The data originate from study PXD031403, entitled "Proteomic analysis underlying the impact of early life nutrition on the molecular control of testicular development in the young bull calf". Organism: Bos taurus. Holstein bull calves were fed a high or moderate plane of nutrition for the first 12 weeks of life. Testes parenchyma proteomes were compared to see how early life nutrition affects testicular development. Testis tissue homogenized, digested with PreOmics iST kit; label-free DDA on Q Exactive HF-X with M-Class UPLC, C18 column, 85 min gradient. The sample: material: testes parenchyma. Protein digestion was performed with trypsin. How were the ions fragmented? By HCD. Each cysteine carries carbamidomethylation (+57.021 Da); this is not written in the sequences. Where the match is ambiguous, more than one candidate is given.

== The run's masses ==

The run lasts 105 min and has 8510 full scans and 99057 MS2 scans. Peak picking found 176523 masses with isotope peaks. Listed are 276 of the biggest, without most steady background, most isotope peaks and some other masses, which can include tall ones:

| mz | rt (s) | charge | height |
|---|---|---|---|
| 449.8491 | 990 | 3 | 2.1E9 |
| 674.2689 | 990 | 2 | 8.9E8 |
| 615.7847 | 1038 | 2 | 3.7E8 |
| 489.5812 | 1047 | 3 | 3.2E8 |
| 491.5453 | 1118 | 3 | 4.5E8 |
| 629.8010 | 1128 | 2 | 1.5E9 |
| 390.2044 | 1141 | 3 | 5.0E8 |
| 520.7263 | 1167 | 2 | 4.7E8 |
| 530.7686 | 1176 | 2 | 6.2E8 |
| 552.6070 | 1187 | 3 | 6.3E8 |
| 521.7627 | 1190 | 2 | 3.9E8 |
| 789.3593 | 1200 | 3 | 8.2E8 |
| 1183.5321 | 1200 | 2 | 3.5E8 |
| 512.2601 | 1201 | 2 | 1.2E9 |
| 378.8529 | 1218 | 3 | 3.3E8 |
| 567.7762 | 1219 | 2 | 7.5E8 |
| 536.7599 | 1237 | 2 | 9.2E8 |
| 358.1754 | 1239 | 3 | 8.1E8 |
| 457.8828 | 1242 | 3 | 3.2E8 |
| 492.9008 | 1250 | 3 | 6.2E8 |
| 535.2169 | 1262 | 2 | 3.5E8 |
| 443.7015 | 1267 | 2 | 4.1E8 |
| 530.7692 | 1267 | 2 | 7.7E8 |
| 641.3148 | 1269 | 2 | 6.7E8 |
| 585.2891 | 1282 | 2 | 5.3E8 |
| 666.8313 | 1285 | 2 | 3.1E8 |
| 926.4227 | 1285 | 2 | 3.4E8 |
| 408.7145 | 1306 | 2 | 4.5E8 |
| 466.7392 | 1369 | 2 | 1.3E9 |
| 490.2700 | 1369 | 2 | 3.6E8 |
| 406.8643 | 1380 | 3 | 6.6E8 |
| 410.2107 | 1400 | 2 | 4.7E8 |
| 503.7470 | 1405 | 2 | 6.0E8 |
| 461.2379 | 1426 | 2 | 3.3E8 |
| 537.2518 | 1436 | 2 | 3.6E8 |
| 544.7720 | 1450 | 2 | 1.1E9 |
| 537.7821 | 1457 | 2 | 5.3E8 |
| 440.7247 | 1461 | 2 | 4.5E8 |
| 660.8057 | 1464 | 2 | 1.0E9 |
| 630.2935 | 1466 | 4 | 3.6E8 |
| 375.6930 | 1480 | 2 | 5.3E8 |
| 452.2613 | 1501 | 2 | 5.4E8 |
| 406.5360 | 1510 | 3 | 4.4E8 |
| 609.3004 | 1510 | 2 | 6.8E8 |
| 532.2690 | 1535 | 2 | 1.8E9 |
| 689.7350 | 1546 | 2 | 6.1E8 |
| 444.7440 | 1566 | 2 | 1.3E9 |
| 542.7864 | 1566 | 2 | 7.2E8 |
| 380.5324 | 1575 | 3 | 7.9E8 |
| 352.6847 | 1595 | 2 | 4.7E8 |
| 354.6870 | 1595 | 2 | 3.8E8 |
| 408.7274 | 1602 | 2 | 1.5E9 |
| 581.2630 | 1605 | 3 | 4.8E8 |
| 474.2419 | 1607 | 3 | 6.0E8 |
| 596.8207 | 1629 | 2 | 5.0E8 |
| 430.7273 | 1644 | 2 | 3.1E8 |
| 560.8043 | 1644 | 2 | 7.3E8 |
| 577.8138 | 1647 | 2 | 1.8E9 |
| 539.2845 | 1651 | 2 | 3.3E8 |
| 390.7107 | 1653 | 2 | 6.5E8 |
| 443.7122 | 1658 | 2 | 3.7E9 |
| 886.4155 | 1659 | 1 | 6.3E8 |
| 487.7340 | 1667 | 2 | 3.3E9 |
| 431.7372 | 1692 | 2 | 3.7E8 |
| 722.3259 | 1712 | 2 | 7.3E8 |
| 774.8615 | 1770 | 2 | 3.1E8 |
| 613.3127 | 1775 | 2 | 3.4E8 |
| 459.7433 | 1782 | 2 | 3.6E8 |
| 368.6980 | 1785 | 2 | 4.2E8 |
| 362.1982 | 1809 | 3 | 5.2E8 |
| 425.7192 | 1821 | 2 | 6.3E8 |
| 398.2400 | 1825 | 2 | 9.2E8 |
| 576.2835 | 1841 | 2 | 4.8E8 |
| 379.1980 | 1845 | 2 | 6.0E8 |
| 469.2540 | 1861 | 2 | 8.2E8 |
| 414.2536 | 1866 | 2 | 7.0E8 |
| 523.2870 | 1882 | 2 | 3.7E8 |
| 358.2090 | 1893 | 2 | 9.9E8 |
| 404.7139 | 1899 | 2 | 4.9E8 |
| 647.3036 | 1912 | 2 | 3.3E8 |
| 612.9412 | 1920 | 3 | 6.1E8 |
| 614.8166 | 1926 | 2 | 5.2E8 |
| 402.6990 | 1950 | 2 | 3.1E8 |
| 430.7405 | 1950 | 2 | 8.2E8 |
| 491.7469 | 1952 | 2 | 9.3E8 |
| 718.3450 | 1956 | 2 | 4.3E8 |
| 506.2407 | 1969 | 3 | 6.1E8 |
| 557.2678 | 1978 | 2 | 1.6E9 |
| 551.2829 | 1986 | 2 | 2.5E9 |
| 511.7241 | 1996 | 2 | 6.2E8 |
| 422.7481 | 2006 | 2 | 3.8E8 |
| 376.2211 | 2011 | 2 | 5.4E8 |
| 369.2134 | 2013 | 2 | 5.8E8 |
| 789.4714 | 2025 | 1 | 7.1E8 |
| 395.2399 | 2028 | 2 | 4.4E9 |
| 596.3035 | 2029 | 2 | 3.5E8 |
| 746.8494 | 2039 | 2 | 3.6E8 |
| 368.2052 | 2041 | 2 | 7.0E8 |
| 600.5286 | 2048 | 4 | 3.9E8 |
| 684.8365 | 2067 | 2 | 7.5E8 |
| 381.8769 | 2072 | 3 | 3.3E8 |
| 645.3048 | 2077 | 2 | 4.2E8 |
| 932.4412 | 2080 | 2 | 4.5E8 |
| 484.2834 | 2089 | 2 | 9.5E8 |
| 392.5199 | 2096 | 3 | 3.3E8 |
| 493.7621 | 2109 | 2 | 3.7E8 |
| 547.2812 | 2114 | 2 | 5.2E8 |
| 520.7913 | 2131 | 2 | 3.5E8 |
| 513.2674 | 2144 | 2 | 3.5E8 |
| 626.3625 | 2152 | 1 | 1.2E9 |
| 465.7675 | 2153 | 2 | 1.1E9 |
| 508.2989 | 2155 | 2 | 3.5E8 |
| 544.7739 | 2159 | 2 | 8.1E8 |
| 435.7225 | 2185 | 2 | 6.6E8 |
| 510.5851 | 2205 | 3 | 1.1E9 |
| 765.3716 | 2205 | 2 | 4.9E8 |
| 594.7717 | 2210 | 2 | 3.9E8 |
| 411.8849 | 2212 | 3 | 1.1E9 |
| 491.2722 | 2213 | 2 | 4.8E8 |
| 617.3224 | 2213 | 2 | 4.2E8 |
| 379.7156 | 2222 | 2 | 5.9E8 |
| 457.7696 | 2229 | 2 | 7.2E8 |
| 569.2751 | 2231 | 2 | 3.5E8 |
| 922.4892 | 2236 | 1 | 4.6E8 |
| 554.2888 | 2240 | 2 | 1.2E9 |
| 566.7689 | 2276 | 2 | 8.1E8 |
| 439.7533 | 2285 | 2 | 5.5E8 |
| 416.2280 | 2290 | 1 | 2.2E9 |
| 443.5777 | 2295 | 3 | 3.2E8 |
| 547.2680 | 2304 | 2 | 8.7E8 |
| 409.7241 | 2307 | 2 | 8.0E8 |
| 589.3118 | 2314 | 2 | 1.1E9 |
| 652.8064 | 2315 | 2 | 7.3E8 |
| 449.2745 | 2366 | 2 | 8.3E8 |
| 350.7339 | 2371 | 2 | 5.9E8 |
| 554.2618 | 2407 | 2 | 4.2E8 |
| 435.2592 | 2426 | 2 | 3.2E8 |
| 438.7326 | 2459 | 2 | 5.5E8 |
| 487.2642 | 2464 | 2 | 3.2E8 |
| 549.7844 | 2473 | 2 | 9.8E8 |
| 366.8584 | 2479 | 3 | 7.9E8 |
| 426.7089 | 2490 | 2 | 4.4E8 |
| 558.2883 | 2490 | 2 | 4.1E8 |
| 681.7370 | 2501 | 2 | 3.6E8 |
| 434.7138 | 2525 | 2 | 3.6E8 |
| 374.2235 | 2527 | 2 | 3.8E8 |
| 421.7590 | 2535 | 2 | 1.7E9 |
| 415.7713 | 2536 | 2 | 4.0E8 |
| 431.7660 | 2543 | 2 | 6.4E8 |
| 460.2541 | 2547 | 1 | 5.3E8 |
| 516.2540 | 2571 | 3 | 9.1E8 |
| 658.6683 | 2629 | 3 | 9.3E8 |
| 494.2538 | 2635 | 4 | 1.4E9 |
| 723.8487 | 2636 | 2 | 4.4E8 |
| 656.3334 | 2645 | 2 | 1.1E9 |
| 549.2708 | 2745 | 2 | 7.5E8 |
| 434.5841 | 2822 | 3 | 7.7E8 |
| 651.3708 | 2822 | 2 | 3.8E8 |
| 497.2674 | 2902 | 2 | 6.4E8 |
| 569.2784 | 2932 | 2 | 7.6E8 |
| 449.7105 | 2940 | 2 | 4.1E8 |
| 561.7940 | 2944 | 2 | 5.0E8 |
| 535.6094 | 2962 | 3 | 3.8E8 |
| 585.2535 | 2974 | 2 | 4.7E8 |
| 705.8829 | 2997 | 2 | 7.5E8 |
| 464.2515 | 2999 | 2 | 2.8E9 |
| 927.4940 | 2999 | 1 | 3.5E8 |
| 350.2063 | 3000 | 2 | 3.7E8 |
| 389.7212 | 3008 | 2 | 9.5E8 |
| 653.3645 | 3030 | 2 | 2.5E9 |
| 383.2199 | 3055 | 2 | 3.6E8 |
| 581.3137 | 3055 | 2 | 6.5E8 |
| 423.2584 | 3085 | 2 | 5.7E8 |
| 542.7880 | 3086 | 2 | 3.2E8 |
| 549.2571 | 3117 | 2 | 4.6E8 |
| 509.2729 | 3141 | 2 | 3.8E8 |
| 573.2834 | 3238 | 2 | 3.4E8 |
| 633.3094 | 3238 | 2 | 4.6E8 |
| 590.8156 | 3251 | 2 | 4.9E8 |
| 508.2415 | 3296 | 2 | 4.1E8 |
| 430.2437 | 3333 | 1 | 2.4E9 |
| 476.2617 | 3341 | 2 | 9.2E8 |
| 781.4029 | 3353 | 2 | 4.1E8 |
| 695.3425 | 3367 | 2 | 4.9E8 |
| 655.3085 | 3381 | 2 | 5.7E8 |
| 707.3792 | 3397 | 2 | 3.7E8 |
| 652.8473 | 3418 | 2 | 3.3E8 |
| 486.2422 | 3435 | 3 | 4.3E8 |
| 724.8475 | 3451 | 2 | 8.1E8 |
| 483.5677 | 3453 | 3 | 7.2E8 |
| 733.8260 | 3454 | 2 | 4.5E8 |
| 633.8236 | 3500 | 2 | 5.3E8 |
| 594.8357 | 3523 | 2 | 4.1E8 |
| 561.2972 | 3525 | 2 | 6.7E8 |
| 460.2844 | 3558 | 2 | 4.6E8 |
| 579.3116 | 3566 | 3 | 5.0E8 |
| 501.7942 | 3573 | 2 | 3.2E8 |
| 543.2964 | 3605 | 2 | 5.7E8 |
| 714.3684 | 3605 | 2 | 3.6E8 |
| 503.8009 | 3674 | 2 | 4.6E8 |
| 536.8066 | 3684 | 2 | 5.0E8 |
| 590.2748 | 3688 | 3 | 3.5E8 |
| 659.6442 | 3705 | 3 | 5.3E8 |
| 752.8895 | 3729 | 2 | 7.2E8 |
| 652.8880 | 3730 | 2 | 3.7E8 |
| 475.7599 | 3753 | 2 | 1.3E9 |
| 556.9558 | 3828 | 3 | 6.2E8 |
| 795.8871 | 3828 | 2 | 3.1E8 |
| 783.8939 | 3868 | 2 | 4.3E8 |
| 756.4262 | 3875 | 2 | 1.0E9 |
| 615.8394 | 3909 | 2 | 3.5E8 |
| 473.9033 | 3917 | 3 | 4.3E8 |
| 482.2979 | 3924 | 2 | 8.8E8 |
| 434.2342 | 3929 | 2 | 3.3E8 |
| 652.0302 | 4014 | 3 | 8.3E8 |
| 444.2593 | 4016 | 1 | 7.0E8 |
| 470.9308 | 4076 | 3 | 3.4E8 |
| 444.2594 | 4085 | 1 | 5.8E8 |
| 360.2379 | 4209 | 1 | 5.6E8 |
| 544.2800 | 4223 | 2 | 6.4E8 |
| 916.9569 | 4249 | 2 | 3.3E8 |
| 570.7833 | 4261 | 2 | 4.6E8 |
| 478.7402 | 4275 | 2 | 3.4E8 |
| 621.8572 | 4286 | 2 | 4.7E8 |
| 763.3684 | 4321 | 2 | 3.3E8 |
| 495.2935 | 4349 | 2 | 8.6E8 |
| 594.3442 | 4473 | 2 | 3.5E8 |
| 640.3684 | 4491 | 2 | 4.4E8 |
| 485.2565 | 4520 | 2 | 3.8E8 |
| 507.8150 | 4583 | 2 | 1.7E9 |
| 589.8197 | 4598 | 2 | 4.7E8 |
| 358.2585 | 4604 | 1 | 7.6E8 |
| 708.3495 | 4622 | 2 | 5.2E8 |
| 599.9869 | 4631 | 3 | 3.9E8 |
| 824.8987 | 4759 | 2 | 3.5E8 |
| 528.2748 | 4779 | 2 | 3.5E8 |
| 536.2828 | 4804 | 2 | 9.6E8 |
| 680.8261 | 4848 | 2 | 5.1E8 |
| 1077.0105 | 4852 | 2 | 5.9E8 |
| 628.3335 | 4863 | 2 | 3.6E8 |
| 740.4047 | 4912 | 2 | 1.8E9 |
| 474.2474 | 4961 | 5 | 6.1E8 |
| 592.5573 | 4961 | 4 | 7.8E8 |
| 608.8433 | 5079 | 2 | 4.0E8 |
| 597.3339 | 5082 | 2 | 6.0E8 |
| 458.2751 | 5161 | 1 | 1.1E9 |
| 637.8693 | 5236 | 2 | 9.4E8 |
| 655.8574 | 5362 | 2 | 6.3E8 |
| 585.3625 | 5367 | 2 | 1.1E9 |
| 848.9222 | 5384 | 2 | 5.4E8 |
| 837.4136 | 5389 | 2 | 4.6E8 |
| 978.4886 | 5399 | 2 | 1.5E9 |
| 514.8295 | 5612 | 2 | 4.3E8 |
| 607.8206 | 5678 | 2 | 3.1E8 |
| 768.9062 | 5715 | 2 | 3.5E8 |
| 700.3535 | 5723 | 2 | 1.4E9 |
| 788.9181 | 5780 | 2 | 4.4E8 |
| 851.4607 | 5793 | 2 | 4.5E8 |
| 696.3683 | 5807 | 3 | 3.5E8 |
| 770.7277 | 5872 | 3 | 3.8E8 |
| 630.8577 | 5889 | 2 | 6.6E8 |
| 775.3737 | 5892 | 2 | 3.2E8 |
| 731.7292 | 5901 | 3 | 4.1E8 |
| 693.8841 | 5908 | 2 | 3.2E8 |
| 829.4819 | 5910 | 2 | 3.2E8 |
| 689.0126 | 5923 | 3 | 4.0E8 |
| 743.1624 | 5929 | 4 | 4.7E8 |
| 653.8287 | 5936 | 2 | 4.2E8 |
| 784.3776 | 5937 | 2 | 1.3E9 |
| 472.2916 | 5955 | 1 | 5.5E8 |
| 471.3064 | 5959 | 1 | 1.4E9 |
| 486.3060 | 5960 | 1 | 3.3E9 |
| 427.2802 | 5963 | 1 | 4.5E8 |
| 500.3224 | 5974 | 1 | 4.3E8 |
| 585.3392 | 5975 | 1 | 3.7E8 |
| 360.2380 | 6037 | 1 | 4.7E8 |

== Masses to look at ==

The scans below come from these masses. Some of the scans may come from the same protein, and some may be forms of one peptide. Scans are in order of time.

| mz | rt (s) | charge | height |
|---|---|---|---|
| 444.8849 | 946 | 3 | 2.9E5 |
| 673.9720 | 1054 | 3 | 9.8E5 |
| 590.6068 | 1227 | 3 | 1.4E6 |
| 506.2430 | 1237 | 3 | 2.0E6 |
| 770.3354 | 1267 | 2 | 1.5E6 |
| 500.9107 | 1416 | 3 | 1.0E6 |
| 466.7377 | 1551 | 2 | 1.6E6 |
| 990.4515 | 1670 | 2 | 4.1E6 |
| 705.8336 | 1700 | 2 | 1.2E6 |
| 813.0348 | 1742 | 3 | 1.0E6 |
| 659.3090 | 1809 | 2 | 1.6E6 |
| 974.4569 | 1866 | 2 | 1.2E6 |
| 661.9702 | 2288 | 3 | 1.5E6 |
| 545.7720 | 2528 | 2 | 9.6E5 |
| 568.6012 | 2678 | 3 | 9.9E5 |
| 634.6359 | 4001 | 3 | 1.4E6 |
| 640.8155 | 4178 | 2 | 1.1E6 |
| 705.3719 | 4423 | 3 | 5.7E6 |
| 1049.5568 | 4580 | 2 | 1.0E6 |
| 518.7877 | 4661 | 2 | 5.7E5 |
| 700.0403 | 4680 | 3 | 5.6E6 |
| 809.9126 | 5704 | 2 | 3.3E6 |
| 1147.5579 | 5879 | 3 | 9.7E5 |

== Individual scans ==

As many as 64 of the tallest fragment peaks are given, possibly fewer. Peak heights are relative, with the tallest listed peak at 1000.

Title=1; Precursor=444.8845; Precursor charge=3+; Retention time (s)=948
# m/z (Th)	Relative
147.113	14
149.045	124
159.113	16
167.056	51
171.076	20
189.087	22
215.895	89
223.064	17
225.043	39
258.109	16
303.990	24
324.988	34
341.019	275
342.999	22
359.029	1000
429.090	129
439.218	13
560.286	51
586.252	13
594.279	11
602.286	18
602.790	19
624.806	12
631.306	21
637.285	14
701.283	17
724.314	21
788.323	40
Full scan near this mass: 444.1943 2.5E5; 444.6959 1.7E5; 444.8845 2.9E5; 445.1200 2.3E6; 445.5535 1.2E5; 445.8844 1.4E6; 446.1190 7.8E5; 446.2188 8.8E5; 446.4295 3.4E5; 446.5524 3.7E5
Hits:
1. AGGQVNHDLHER (confidence 60%)
2. ESKTREYYEK (confidence 15%)
Fragments explained for the leading candidate:
602.79 y(10)++
631.31 y(11)++
594.28 y(10)-NH3++

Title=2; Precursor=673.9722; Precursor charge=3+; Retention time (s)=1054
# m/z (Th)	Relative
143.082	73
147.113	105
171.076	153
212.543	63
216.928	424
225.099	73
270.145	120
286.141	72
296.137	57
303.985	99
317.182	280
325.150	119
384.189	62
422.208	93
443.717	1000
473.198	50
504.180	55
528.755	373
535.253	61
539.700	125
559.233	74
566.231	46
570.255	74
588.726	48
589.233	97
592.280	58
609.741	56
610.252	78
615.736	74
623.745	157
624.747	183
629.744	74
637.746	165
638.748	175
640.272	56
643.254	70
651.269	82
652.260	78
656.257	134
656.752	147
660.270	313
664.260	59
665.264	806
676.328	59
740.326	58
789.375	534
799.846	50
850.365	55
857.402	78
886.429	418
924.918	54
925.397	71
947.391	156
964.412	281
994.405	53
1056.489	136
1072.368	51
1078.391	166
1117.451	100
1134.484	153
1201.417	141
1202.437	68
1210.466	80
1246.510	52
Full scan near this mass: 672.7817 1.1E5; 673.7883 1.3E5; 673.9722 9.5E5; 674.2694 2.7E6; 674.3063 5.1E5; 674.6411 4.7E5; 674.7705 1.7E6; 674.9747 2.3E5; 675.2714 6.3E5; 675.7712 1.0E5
Hits:
1. GP[Oxidation]PGPP[Oxidation]GSNGNP[Oxidation]GPP[Oxidation]GSSGAP[Oxidation]GK (confidence 35%)
2. GPP[Oxidation]GPP[Oxidation]GSNGNP[Oxidation]GPP[Oxidation]GSSGAP[Oxidation]GK (confidence 35%)
Fragments explained for the leading candidate:
147.11 y(1)
317.18 y(3)
676.33 y(8)
789.38 y(9)
886.43 y(10)
443.72 y(10)++
1056.49 y(12)
528.76 y(12)++
799.85 y(18)++
171.08 b(2)
325.15 b(4)
422.21 b(5)
535.25 b(6)
592.28 b(7)
850.37 b(10)
964.41 b(11)
1134.48 b(13)
947.39 b(11)-NH3
1117.45 b(13)-NH3
143.08 a(2)
473.20 internal P[Oxidation]GSSGA

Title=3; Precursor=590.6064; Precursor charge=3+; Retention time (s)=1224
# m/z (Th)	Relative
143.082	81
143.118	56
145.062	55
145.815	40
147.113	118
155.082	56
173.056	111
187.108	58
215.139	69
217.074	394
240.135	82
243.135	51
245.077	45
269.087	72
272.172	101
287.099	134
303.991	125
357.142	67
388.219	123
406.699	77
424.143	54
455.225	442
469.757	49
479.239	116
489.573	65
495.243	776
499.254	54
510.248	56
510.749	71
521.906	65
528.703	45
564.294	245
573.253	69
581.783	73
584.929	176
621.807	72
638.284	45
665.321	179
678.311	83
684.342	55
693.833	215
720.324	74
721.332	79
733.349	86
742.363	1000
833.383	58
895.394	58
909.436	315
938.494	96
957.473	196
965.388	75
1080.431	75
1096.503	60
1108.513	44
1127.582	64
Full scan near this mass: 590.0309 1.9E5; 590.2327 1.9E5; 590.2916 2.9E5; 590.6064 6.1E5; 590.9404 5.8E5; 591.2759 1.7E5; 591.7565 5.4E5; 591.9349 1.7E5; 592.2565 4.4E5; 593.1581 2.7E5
Hits:
1. DGNPGSDGLP[Oxidation]GRDGAP[Oxidation]GAK (confidence 70%)
Peaks accounted for:
147.11 y(1)
388.22 y(4)
957.47 y(10)
479.24 y(10)++
1127.58 y(12)
564.29 y(12)++
621.81 y(13)++
665.32 y(14)++
693.83 y(15)++
742.36 y(16)++
495.24 y(16)+++
173.06 b(2)
287.10 b(3)
499.25 y(6)-NH3
733.35 y(16)-H2O++
269.09 b(3)-H2O
424.14 b(5)-NH3
965.39 b(11)-H2O
145.06 a(2)
584.93 parent-NH3+++
155.08 internal PG
357.14 internal PGSD

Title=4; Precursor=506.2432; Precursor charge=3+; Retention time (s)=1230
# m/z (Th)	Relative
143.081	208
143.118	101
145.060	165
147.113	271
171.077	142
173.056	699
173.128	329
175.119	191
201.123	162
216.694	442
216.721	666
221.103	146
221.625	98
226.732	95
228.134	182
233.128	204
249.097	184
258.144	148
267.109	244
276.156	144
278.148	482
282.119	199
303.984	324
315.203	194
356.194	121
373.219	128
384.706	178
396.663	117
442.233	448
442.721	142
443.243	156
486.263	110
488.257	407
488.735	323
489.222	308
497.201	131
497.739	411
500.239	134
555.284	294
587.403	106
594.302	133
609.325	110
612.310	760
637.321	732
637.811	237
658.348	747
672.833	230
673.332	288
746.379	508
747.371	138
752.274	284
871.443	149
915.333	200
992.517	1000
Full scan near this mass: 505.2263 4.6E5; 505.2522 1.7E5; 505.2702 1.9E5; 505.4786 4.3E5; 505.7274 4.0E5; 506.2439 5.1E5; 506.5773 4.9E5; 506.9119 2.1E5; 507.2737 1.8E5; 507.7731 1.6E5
Hits:
1. DGASGHP[Oxidation]GPIGP[Oxidation]P[Oxidation]GPR (confidence 60%)
Peaks accounted for:
175.12 y(1)
442.23 y(4)
221.63 y(4)++
555.28 y(5)
278.15 y(5)++
612.31 y(6)
992.52 y(10)
637.32 y(13)++
672.83 y(14)++
173.06 b(2)
396.66 b(9)++
488.26 y(10)-NH3++
145.06 a(2)
500.24 parent-H2O+++
282.12 internal SGH
673.33 y(14)++ isotope

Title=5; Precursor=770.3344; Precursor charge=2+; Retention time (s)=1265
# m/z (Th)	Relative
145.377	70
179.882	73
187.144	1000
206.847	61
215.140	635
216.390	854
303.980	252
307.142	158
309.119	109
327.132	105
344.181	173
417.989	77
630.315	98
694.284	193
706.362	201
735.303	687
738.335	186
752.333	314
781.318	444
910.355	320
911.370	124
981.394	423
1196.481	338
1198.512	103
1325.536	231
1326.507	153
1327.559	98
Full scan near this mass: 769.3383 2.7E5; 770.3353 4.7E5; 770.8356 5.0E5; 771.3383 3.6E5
Hits:
1. TLESQAESGSNECK (confidence 99%)
Peaks accounted for:
307.14 y(2)
694.28 y(6)
781.32 y(7)
910.36 y(8)
981.39 y(9)
1196.48 y(11)
1325.54 y(12)
215.14 b(2)
344.18 b(3)
630.32 b(6)
187.14 a(2)

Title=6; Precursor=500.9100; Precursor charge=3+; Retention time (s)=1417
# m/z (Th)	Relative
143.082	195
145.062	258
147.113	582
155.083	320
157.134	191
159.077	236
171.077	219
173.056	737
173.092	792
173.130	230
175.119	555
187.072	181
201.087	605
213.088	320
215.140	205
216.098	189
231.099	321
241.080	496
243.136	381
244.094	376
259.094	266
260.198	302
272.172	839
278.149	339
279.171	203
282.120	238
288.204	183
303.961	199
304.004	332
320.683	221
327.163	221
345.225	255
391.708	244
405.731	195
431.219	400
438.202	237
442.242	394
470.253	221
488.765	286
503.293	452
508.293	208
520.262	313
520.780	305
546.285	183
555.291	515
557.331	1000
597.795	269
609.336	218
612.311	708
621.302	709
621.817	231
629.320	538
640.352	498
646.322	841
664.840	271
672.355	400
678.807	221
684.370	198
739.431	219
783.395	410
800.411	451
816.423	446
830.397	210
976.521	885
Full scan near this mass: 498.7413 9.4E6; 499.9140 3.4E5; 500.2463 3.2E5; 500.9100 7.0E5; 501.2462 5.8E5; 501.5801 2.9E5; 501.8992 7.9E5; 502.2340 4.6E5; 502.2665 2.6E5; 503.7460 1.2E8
Hits:
1. DGASGHPGPIGP[Oxidation]P[Oxidation]GPR (confidence 70%)
Peaks accounted for:
175.12 y(1)
272.17 y(2)
442.24 y(4)
555.29 y(5)
278.15 y(5)++
612.31 y(6)
976.52 y(10)
488.77 y(10)++
629.32 y(13)++
664.84 y(14)++
173.06 b(2)
244.09 b(3)
145.06 a(2)
216.10 a(3)
282.12 internal SGH

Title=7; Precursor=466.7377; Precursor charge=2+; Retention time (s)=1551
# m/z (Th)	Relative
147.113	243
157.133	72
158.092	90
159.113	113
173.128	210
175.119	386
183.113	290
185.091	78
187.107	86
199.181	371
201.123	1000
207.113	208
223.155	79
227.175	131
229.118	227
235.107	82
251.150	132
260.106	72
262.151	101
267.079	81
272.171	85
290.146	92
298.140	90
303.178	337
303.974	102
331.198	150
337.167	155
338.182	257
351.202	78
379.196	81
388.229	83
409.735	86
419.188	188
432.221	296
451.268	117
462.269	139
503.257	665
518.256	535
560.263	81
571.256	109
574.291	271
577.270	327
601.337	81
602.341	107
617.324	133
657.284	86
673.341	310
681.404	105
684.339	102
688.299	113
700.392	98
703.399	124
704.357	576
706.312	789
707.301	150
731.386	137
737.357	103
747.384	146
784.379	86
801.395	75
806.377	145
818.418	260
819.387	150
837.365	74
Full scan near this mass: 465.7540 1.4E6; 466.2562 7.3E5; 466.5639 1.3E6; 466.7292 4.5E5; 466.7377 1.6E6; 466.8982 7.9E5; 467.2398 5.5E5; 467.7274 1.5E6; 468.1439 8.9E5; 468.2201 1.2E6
Hits:
1. EVSVVEDR (confidence 99%)
Peaks accounted for:
175.12 y(1)
290.15 y(2)
419.19 y(3)
518.26 y(4)
617.32 y(5)
704.36 y(6)
229.12 b(2)
158.09 y(1)-NH3
298.14 b(3)-H2O
201.12 a(2)

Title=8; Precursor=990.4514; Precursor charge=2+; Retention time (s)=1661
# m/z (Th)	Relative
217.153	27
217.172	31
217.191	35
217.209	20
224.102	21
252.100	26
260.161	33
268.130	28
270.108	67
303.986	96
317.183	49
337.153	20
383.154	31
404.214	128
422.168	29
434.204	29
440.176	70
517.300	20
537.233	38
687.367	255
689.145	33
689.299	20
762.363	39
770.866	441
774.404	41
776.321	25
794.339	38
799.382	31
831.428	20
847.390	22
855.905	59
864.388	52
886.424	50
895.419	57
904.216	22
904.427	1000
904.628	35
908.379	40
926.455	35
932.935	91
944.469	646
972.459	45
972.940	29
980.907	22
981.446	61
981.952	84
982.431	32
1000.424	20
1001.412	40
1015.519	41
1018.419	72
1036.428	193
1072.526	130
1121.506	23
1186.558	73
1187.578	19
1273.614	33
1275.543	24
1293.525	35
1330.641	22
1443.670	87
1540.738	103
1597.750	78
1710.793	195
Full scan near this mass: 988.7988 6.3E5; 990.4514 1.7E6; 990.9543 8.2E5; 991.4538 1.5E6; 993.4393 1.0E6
Hits:
1. DGPP[Oxidation]GPP[Oxidation]GSNGAP[Oxidation]GSP[Oxidation]GISGP[Oxidation]K (confidence 75%)
Peaks accounted for:
260.16 y(2)
317.18 y(3)
404.21 y(4)
517.30 y(5)
687.37 y(7)
774.40 y(8)
831.43 y(9)
944.47 y(10)
1015.52 y(11)
1072.53 y(12)
1186.56 y(13)
1273.61 y(14)
1330.64 y(15)
1443.67 y(16)
1540.74 y(17)
770.87 y(17)++
1597.75 y(18)
799.38 y(18)++
1710.79 y(19)
855.91 y(19)++
904.43 y(20)++
932.94 y(21)++
270.11 b(3)
383.15 b(4)
440.18 b(5)
537.23 b(6)
794.34 b(9)
908.38 b(10)
1036.43 b(12)
1293.53 b(15)
926.46 y(10)-H2O
762.36 y(17)-NH3++
847.39 y(19)-NH3++
895.42 y(20)-H2O++
252.10 b(3)-H2O
422.17 b(5)-H2O
689.30 b(8)-H2O
776.32 b(9)-H2O
1018.42 b(12)-H2O
1275.54 b(15)-H2O
981.45 parent-H2O++
981.95 parent-NH3++
268.13 internal GPP[Oxidation]

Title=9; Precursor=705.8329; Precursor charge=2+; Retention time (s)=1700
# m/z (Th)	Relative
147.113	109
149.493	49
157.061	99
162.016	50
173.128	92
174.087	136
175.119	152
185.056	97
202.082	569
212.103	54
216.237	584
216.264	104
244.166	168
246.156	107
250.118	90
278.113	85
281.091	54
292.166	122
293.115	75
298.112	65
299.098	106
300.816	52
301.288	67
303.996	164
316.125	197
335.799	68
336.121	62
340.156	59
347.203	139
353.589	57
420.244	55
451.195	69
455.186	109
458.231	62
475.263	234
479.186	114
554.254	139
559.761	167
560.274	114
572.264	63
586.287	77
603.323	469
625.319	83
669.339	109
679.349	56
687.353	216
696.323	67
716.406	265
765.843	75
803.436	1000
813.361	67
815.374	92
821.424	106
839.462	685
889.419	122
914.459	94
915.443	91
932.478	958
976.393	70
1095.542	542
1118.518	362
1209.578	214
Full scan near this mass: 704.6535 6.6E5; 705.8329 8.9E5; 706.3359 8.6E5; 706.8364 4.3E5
Hits:
1. NSNYESIQQTAR (confidence 99%)
Peaks accounted for:
175.12 y(1)
246.16 y(2)
347.20 y(3)
475.26 y(4)
603.32 y(5)
716.41 y(6)
803.44 y(7)
932.48 y(8)
1095.54 y(9)
1209.58 y(10)
202.08 b(2)
316.13 b(3)
479.19 b(4)
458.23 y(4)-NH3
185.06 b(2)-NH3
298.11 b(3)-H2O
299.10 b(3)-NH3
174.09 a(2)
451.20 a(4)
250.12 internal NY-CO
278.11 internal NY
293.12 internal YE

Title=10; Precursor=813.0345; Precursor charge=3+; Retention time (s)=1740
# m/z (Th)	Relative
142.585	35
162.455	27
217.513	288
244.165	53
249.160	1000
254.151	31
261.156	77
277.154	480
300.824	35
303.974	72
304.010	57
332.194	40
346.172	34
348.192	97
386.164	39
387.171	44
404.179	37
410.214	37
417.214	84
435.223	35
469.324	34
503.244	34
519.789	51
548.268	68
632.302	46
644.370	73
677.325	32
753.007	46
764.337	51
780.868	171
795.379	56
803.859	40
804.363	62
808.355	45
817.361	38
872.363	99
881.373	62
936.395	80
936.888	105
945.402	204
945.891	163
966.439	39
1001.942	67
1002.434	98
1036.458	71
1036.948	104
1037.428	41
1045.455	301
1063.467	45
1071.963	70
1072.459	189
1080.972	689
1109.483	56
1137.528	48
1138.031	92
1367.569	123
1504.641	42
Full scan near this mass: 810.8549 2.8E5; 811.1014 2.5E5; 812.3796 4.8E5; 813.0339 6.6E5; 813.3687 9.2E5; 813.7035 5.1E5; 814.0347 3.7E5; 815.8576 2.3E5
Hits:
1. YLASIEQQHGNSGSSNSESEANK (confidence 99%)
Peaks accounted for:
261.16 y(2)
332.19 y(3)
548.27 y(5)
764.34 y(7)
1109.48 y(11)
1367.57 y(14)
1504.64 y(15)
1001.94 y(19)++
1045.46 y(20)++
1080.97 y(21)++
1137.53 y(22)++
277.15 b(2)
348.19 b(3)
435.22 b(4)
872.36 y(17)-NH3++
1036.46 y(20)-H2O++
1036.95 y(20)-NH3++
1071.96 y(21)-H2O++
1072.46 y(21)-NH3++
417.21 b(4)-H2O
249.16 a(2)
1002.43 y(19)++ isotope
1138.03 y(22)++ isotope

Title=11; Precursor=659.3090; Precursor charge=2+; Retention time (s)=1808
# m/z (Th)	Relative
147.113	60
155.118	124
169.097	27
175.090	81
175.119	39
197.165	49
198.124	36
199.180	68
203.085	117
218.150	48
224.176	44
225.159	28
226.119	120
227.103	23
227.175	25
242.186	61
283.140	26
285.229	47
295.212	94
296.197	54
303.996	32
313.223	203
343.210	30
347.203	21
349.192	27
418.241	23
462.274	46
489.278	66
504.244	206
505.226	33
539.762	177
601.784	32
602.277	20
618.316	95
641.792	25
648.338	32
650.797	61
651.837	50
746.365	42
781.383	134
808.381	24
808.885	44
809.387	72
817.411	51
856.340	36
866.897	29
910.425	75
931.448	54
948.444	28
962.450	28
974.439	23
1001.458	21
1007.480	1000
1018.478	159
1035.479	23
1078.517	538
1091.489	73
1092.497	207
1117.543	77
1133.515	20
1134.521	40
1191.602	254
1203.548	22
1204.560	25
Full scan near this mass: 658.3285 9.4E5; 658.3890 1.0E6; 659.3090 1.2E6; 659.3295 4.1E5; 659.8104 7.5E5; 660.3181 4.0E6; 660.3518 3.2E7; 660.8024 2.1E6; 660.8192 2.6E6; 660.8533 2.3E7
Hits:
1. PQGSGNEADLMAK (confidence 99%)
Peaks accounted for:
147.11 y(1)
218.15 y(2)
349.19 y(3)
462.27 y(4)
648.34 y(6)
948.44 y(9)
1035.48 y(10)
1092.50 y(11)
226.12 b(2)
283.14 b(3)
856.34 b(9)
198.12 a(2)
650.80 parent-NH3++

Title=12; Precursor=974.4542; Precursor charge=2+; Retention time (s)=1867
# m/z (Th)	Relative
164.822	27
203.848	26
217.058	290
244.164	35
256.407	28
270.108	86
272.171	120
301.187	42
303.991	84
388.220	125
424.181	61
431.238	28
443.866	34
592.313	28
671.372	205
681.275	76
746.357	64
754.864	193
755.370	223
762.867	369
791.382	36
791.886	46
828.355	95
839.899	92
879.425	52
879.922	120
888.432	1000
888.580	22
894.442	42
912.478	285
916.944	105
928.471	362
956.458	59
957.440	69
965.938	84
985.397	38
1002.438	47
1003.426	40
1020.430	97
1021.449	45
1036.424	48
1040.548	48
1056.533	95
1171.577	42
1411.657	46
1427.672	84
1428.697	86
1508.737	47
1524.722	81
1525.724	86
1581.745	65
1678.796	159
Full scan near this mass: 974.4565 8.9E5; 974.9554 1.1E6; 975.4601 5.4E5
Hits:
1. DGPPGPP[Oxidation]GSNGAP[Oxidation]GSP[Oxidation]GISGPK (confidence 70%)
Peaks accounted for:
244.16 y(2)
301.19 y(3)
388.22 y(4)
671.37 y(7)
928.47 y(10)
1056.53 y(12)
1427.67 y(16)
1524.72 y(17)
762.87 y(17)++
1581.75 y(18)
791.38 y(18)++
1678.80 y(19)
839.90 y(19)++
888.43 y(20)++
916.94 y(21)++
270.11 b(3)
424.18 b(5)
1020.43 b(12)
879.43 y(20)-H2O++
879.92 y(20)-NH3++
1002.44 b(12)-H2O
1003.43 b(12)-NH3
965.94 parent-NH3++
791.89 y(18)++ isotope
1525.72 y(17) isotope

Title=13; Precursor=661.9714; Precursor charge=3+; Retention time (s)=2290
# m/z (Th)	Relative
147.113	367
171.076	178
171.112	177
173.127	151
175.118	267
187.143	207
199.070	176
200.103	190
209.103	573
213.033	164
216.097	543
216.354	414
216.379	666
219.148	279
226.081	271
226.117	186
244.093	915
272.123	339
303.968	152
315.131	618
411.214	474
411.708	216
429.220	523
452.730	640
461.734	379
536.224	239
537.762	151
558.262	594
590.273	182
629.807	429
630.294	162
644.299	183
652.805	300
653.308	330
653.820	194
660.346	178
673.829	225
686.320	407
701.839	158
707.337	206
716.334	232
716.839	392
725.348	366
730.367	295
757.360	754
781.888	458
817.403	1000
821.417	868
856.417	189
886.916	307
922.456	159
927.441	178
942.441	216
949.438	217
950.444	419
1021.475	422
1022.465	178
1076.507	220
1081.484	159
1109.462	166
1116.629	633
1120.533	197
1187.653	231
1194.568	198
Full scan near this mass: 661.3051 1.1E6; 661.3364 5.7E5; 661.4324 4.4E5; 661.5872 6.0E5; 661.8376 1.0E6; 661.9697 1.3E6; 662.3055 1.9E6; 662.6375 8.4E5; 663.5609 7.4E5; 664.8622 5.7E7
Hits:
1. DFWSLVHHPEMTAEER (confidence 25%)
Peaks accounted for:
175.12 y(1)
536.22 b(4)
1022.47 b(8)
1081.48 y(9)-H2O
716.33 y(12)-NH3++
730.37 b(6)-H2O
716.84 y(12)-NH3++ isotope

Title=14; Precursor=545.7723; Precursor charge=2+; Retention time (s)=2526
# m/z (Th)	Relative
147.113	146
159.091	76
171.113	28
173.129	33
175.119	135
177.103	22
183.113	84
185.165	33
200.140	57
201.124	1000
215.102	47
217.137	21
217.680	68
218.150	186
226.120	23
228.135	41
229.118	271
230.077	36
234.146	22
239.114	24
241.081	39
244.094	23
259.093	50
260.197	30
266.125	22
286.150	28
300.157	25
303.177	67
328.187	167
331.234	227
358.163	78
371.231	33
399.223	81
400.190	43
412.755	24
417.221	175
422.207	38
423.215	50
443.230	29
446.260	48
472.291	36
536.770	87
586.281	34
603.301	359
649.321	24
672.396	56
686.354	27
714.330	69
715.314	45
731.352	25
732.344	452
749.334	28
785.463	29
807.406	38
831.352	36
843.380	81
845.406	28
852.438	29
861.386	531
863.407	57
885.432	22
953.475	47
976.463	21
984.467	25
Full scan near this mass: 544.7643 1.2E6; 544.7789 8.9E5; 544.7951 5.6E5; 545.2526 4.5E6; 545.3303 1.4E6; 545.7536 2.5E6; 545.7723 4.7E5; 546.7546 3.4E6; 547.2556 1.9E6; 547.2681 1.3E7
Hits:
1. HTNEMFAIK (confidence 90%)
Peaks accounted for:
147.11 y(1)
260.20 y(2)
331.23 y(3)
852.44 y(7)
953.48 y(8)
239.11 b(2)
831.35 b(7)
536.77 parent-H2O++
Likely also present: DLEEWNQR/2 at m/z 545.25, with y(1) 175.12, b(2) 229.12, y(2) 303.18, b(3) 358.16, y(3) 417.22, y(4) 603.30, y(5) 732.34, y(6) 861.39

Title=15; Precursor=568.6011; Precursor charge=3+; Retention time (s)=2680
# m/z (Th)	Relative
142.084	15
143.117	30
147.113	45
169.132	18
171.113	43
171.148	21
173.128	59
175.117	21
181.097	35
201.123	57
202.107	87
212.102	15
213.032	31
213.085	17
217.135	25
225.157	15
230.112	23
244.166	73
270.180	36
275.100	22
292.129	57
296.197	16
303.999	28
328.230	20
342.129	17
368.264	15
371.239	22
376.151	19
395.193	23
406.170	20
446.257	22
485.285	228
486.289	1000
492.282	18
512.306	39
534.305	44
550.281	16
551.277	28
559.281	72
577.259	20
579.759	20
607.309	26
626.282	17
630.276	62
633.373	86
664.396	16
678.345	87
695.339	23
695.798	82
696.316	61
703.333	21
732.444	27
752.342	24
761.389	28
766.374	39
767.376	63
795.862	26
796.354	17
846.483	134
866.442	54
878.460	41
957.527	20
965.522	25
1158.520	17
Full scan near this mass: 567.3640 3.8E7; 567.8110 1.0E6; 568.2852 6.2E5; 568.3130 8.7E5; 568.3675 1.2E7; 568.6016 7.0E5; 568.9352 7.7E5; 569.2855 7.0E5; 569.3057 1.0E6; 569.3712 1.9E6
Hits:
1. LSIMTSEN[Deamidated]HLNNSDK (confidence 75%)
Peaks accounted for:
147.11 y(1)
577.26 y(5)
1158.52 y(10)
579.76 y(10)++
630.28 y(11)++
695.80 y(12)++
752.34 y(13)++
795.86 y(14)++
201.12 b(2)
296.20 b(3)-H2O
173.13 a(2)

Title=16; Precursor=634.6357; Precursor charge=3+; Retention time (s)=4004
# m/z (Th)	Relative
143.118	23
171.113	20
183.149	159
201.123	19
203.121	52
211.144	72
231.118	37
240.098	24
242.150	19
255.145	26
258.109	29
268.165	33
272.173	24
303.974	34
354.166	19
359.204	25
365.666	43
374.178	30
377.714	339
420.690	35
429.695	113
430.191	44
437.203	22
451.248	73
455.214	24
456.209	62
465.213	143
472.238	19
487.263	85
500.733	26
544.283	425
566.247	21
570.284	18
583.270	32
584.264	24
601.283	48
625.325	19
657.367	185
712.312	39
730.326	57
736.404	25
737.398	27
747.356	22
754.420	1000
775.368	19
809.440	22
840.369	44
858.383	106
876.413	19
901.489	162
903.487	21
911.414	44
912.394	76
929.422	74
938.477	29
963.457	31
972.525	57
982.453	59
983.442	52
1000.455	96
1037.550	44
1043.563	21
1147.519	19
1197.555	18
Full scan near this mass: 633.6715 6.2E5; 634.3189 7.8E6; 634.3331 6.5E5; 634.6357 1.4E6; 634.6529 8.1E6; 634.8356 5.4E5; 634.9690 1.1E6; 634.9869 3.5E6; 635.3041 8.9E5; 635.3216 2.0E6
Hits:
1. VAIEYESFSTDSAFHAK (confidence 90%)
Peaks accounted for:
775.37 y(7)
876.41 y(8)
963.46 y(9)
1197.56 y(11)
171.11 b(2)
201.12 y(2)-NH3
143.12 a(2)
Likely also present: QLETEEQAAFPLGGASPR/3 at m/z 634.32, with b(2) 242.15, y(2) 272.17, y(3) 359.20, b(4) 472.24, y(5) 487.26, y(6) 544.28, b(5) 601.28, y(7) 657.37, b(6) 730.33, y(8) 754.42, b(7) 858.38, y(9) 901.49, b(8) 929.42, y(10) 972.53, b(9) 1000.46, y(11) 1043.56

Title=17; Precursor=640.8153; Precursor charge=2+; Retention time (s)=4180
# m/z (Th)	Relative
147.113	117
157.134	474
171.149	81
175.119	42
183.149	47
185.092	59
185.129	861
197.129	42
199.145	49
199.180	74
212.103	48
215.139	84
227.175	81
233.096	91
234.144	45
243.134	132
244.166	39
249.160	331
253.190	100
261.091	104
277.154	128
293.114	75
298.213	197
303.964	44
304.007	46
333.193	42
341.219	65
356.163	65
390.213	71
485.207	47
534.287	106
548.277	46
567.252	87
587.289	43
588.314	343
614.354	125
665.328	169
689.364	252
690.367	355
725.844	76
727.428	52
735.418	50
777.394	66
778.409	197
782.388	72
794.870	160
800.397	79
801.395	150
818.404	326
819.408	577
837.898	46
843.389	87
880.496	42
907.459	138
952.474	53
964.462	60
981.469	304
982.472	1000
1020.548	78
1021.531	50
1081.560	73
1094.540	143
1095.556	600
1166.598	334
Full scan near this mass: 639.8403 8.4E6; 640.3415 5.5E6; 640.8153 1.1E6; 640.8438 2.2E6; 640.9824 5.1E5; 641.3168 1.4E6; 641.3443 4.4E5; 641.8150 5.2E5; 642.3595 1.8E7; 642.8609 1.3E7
Hits:
1. EMLELMSNVSK (confidence 90%)
Peaks accounted for:
147.11 y(1)
234.14 y(2)
534.29 y(5)
665.33 y(6)
778.41 y(7)
907.46 y(8)
1020.55 y(9)
261.09 b(2)
356.16 b(3)-H2O
485.21 b(4)-H2O
233.10 a(2)
Likely also present: IALYETPTGWK/2 at m/z 639.84, with b(2) 185.13, b(3) 298.21, y(2) 333.19, y(3) 390.21, y(5) 588.31, y(6) 689.36, y(7) 818.40, y(8) 981.47

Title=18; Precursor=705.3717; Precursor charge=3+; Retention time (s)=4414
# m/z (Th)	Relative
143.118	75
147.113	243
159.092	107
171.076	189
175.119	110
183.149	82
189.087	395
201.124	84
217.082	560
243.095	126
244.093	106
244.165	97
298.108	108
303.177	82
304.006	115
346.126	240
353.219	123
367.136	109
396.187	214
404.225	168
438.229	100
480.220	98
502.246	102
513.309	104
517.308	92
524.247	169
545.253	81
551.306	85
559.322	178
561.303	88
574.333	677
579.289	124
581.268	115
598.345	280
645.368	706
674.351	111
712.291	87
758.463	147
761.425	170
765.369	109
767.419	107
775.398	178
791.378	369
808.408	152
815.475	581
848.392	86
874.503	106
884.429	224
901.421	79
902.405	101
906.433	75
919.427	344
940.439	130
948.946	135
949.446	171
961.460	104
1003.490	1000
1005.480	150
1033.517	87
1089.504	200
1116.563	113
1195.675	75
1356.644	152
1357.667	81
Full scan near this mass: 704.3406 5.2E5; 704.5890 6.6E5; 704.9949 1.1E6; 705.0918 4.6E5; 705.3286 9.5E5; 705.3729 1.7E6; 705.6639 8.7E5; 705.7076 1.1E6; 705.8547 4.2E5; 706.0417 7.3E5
Hits:
1. GAP[Oxidation]GPQGPP[Oxidation]GAP[Oxidation]GPLGIAGLTGAR (confidence 65%)
Peaks accounted for:
175.12 y(1)
303.18 y(3)
404.23 y(4)
517.31 y(5)
574.33 y(6)
645.37 y(7)
758.46 y(8)
815.48 y(9)
513.31 y(11)++
1195.68 y(13)
598.35 y(13)++
767.42 y(17)++
396.19 b(5)
524.25 b(6)
581.27 b(7)
791.38 b(9)
848.39 b(10)
919.43 b(11)
1089.50 b(13)
1356.64 b(16)
901.42 b(11)-H2O
902.41 b(11)-NH3
171.08 internal P[Oxidation]G

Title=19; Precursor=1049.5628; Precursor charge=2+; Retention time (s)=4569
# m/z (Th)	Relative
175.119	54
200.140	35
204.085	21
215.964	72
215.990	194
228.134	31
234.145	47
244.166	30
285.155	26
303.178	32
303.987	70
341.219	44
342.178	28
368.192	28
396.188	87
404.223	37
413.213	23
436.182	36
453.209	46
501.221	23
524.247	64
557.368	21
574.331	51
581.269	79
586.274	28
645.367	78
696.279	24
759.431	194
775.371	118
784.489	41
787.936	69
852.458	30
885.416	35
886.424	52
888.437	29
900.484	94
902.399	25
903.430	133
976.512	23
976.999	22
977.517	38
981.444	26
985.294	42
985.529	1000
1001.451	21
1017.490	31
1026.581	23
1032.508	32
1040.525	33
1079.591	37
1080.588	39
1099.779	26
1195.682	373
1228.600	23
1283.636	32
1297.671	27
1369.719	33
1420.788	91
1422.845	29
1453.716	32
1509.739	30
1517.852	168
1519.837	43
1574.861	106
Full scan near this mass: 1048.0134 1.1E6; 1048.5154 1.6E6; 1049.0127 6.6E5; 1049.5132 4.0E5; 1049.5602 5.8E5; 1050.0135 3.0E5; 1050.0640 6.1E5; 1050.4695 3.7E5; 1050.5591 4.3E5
Hits:
1. GAP[Oxidation]GPQGPPGAP[Oxidation]GPLGIAGLTGAR (confidence 35%)
Peaks accounted for:
175.12 y(1)
303.18 y(3)
404.22 y(4)
574.33 y(6)
645.37 y(7)
1195.68 y(13)
1420.79 y(16)
1517.85 y(17)
759.43 y(17)++
1574.86 y(18)
787.94 y(18)++
900.48 y(20)++
985.53 y(22)++
396.19 b(5)
524.25 b(6)
581.27 b(7)
775.37 b(9)
903.43 b(11)
1283.64 b(15)
976.51 y(22)-H2O++
885.42 b(11)-H2O
368.19 a(5)
453.21 internal P[Oxidation]GPQG

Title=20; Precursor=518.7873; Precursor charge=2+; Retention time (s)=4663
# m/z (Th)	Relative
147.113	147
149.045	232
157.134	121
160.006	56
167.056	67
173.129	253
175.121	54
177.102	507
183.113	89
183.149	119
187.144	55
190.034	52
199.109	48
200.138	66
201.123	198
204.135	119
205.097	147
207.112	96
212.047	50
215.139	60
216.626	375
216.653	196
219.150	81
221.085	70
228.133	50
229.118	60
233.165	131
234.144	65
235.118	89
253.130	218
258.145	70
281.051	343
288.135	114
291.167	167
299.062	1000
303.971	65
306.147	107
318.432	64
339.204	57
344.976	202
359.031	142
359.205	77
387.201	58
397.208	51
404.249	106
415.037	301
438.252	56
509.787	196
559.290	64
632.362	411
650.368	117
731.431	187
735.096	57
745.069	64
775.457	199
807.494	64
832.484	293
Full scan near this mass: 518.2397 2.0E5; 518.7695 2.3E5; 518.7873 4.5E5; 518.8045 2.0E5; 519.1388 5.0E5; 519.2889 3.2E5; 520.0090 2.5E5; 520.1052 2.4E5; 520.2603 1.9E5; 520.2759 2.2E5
Hits:
1. GFTVDLLSGK (confidence 99%)
Peaks accounted for:
147.11 y(1)
204.14 y(2)
291.17 y(3)
404.25 y(4)
632.36 y(6)
731.43 y(7)
832.48 y(8)
205.10 b(2)
306.15 b(3)
288.14 b(3)-H2O
387.20 b(4)-H2O
177.10 a(2)
509.79 parent-H2O++
258.15 internal LSG

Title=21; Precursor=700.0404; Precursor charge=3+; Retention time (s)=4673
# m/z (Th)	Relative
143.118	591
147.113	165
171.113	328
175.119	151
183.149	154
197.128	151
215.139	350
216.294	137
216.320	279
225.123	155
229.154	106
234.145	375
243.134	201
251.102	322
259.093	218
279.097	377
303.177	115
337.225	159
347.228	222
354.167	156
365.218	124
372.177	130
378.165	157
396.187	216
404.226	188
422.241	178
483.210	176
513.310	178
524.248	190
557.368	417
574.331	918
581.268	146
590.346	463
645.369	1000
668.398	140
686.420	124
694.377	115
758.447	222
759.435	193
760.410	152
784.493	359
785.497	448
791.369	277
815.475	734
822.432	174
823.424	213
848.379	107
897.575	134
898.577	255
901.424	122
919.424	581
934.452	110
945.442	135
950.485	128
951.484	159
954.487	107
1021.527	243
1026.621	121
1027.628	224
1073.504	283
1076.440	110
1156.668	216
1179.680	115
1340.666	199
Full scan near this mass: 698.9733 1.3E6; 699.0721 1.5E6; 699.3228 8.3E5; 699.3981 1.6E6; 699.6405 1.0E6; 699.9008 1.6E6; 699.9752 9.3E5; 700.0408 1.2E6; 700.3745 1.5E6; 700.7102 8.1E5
Hits:
1. GAP[Oxidation]GPQGPP[Oxidation]GAPGPLGIAGLTGAR (confidence 65%)
Peaks accounted for:
175.12 y(1)
303.18 y(3)
404.23 y(4)
574.33 y(6)
645.37 y(7)
758.45 y(8)
815.48 y(9)
513.31 y(11)++
1179.68 y(13)
590.35 y(13)++
759.44 y(17)++
396.19 b(5)
524.25 b(6)
581.27 b(7)
791.37 b(9)
848.38 b(10)
919.42 b(11)
1073.50 b(13)
1340.67 b(16)
901.42 b(11)-H2O
694.38 parent-NH3+++
143.12 internal LG-CO
171.11 internal LG
197.13 internal LT-H2O
215.14 internal LT
365.22 internal PGPL
422.24 internal PGPLG

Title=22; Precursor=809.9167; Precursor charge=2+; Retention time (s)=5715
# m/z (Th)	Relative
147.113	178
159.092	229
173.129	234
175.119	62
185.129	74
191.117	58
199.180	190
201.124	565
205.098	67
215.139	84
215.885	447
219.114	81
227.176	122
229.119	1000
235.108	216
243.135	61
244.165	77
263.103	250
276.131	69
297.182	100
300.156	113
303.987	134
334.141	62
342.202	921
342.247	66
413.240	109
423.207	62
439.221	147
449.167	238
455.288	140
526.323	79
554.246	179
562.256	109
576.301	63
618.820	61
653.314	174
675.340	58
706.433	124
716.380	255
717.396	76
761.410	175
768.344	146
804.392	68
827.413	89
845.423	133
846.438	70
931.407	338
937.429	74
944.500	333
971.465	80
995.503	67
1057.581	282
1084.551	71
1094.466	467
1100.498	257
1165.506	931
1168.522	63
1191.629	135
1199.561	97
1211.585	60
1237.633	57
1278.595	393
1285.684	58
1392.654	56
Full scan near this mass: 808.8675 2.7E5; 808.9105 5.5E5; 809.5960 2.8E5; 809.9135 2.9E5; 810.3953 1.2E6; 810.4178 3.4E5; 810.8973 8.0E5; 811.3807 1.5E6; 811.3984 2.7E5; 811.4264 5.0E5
Hits:
1. DFADILVEPTLEEK (confidence 99%)
Peaks accounted for:
147.11 y(1)
716.38 y(6)
845.42 y(7)
944.50 y(8)
1057.58 y(9)
1285.68 y(11)
263.10 b(2)
334.14 b(3)
449.17 b(4)
562.26 b(5)
675.34 b(6)
827.41 y(7)-H2O
235.11 a(2)
Likely also present: DLLIAYYDVDYEK/2 at m/z 810.39, with b(2) 229.12, b(3) 342.20, y(3) 439.22, b(4) 455.29, b(5) 526.32, y(4) 554.25, y(5) 653.31, y(6) 768.34, y(7) 931.41, y(8) 1094.47, y(9) 1165.51, y(10) 1278.60

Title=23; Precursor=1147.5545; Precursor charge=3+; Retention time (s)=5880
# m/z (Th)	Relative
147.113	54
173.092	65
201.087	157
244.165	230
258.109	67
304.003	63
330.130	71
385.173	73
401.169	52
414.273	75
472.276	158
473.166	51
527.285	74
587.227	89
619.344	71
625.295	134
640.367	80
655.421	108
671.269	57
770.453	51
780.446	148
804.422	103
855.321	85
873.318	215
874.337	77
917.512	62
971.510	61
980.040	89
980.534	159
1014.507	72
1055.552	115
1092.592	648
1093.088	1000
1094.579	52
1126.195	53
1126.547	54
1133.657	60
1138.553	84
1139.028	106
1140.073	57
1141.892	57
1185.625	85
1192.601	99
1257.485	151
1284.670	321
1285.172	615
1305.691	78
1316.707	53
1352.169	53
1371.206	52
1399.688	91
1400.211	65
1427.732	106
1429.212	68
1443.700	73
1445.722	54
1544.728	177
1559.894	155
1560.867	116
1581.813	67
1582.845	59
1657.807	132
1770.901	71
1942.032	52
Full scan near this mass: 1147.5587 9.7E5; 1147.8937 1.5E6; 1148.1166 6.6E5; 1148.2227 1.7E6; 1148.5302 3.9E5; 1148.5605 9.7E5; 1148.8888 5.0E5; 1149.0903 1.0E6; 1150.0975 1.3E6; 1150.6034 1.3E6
Hits:
1. AEEAGEGGGDPTGEPGAGGGVEPSLEHLLDIQGLPK (confidence 90%)
Peaks accounted for:
147.11 y(1)
244.17 y(2)
414.27 y(4)
655.42 y(6)
770.45 y(7)
1133.66 y(10)
1559.89 y(14)
780.45 y(14)++
980.04 y(19)++
1092.59 y(22)++
1185.63 y(24)++
1284.67 y(26)++
1427.73 y(30)++
201.09 b(2)
330.13 b(3)
401.17 b(4)
587.23 b(6)
873.32 b(10)
1257.49 b(14)
1942.03 y(19)-NH3
971.51 y(19)-NH3++
855.32 b(10)-H2O
173.09 a(2)
1141.89 parent-NH3+++
258.11 internal EAG
385.17 internal PTGE
980.53 y(19)++ isotope
1093.09 y(22)++ isotope
1285.17 y(26)++ isotope

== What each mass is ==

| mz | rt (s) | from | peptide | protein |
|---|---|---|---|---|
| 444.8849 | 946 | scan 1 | AGGQVNHDLHER (uncertain) | MDN1, if the peptide is right |
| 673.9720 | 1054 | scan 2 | GP[Oxidation]PGPP[Oxidation]GSNGNP[Oxidation]GPP[Oxidation]GSSGAP[Oxidation]GK (only a guess) | COL3A1, if the peptide is right |
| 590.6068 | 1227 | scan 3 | DGNPGSDGLP[Oxidation]GRDGAP[Oxidation]GAK (uncertain) | COL3A1, if the peptide is right |
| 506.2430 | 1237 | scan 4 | DGASGHP[Oxidation]GPIGP[Oxidation]P[Oxidation]GPR (uncertain) | COL3A1, if the peptide is right |
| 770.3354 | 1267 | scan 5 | TLESQAESGSNECK | NUP50 |
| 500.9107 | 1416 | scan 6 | DGASGHPGPIGP[Oxidation]P[Oxidation]GPR (uncertain) | COL3A1, if the peptide is right |
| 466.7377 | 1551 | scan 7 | EVSVVEDR | EMILIN2 |
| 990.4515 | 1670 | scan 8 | DGPP[Oxidation]GPP[Oxidation]GSNGAP[Oxidation]GSP[Oxidation]GISGP[Oxidation]K (uncertain) | COL3A1, if the peptide is right |
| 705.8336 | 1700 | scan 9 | NSNYESIQQTAR | PPTC7 |
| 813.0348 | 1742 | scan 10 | YLASIEQQHGNSGSSNSESEANK | NUP50 |
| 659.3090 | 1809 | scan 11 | PQGSGNEADLMAK | SPATS2L |
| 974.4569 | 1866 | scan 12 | DGPPGPP[Oxidation]GSNGAP[Oxidation]GSP[Oxidation]GISGPK (uncertain) | COL3A1, if the peptide is right |
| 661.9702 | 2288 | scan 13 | DFWSLVHHPEMTAEER (only a guess) | MDN1, if the peptide is right |
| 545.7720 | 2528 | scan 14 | HTNEMFAIK | PKN2 |
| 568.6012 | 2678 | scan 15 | LSIMTSEN[Deamidated]HLNNSDK (uncertain) | FERMT2, if the peptide is right |
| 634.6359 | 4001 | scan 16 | VAIEYESFSTDSAFHAK | CASP3 |
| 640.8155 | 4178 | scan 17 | EMLELMSNVSK | CASP3 |
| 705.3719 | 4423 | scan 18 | GAP[Oxidation]GPQGPP[Oxidation]GAP[Oxidation]GPLGIAGLTGAR (uncertain) | COL3A1, if the peptide is right |
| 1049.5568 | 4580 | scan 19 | GAP[Oxidation]GPQGPPGAP[Oxidation]GPLGIAGLTGAR (only a guess) | COL3A1, if the peptide is right |
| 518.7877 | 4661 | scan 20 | GFTVDLLSGK | LGALS8 |
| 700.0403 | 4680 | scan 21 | GAP[Oxidation]GPQGPP[Oxidation]GAPGPLGIAGLTGAR (uncertain) | COL3A1, if the peptide is right |
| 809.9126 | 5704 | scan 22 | DFADILVEPTLEEK | MDN1 |
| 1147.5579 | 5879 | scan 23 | AEEAGEGGGDPTGEPGAGGGVEPSLEHLLDIQGLPK | TMUB2 |

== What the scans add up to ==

- Scans 5 and 10: 2 peptides of Nuclear pore complex protein Nup50 (NUP50, A0AAA9TU20). These scans cover residues 297-319 and 425-438 of its 572 residues.
- Scans 16 and 17: 2 peptides of Caspase-3 (CASP3, Q08DY9). These scans cover residues 95-105 and 243-259 of its 275 residues.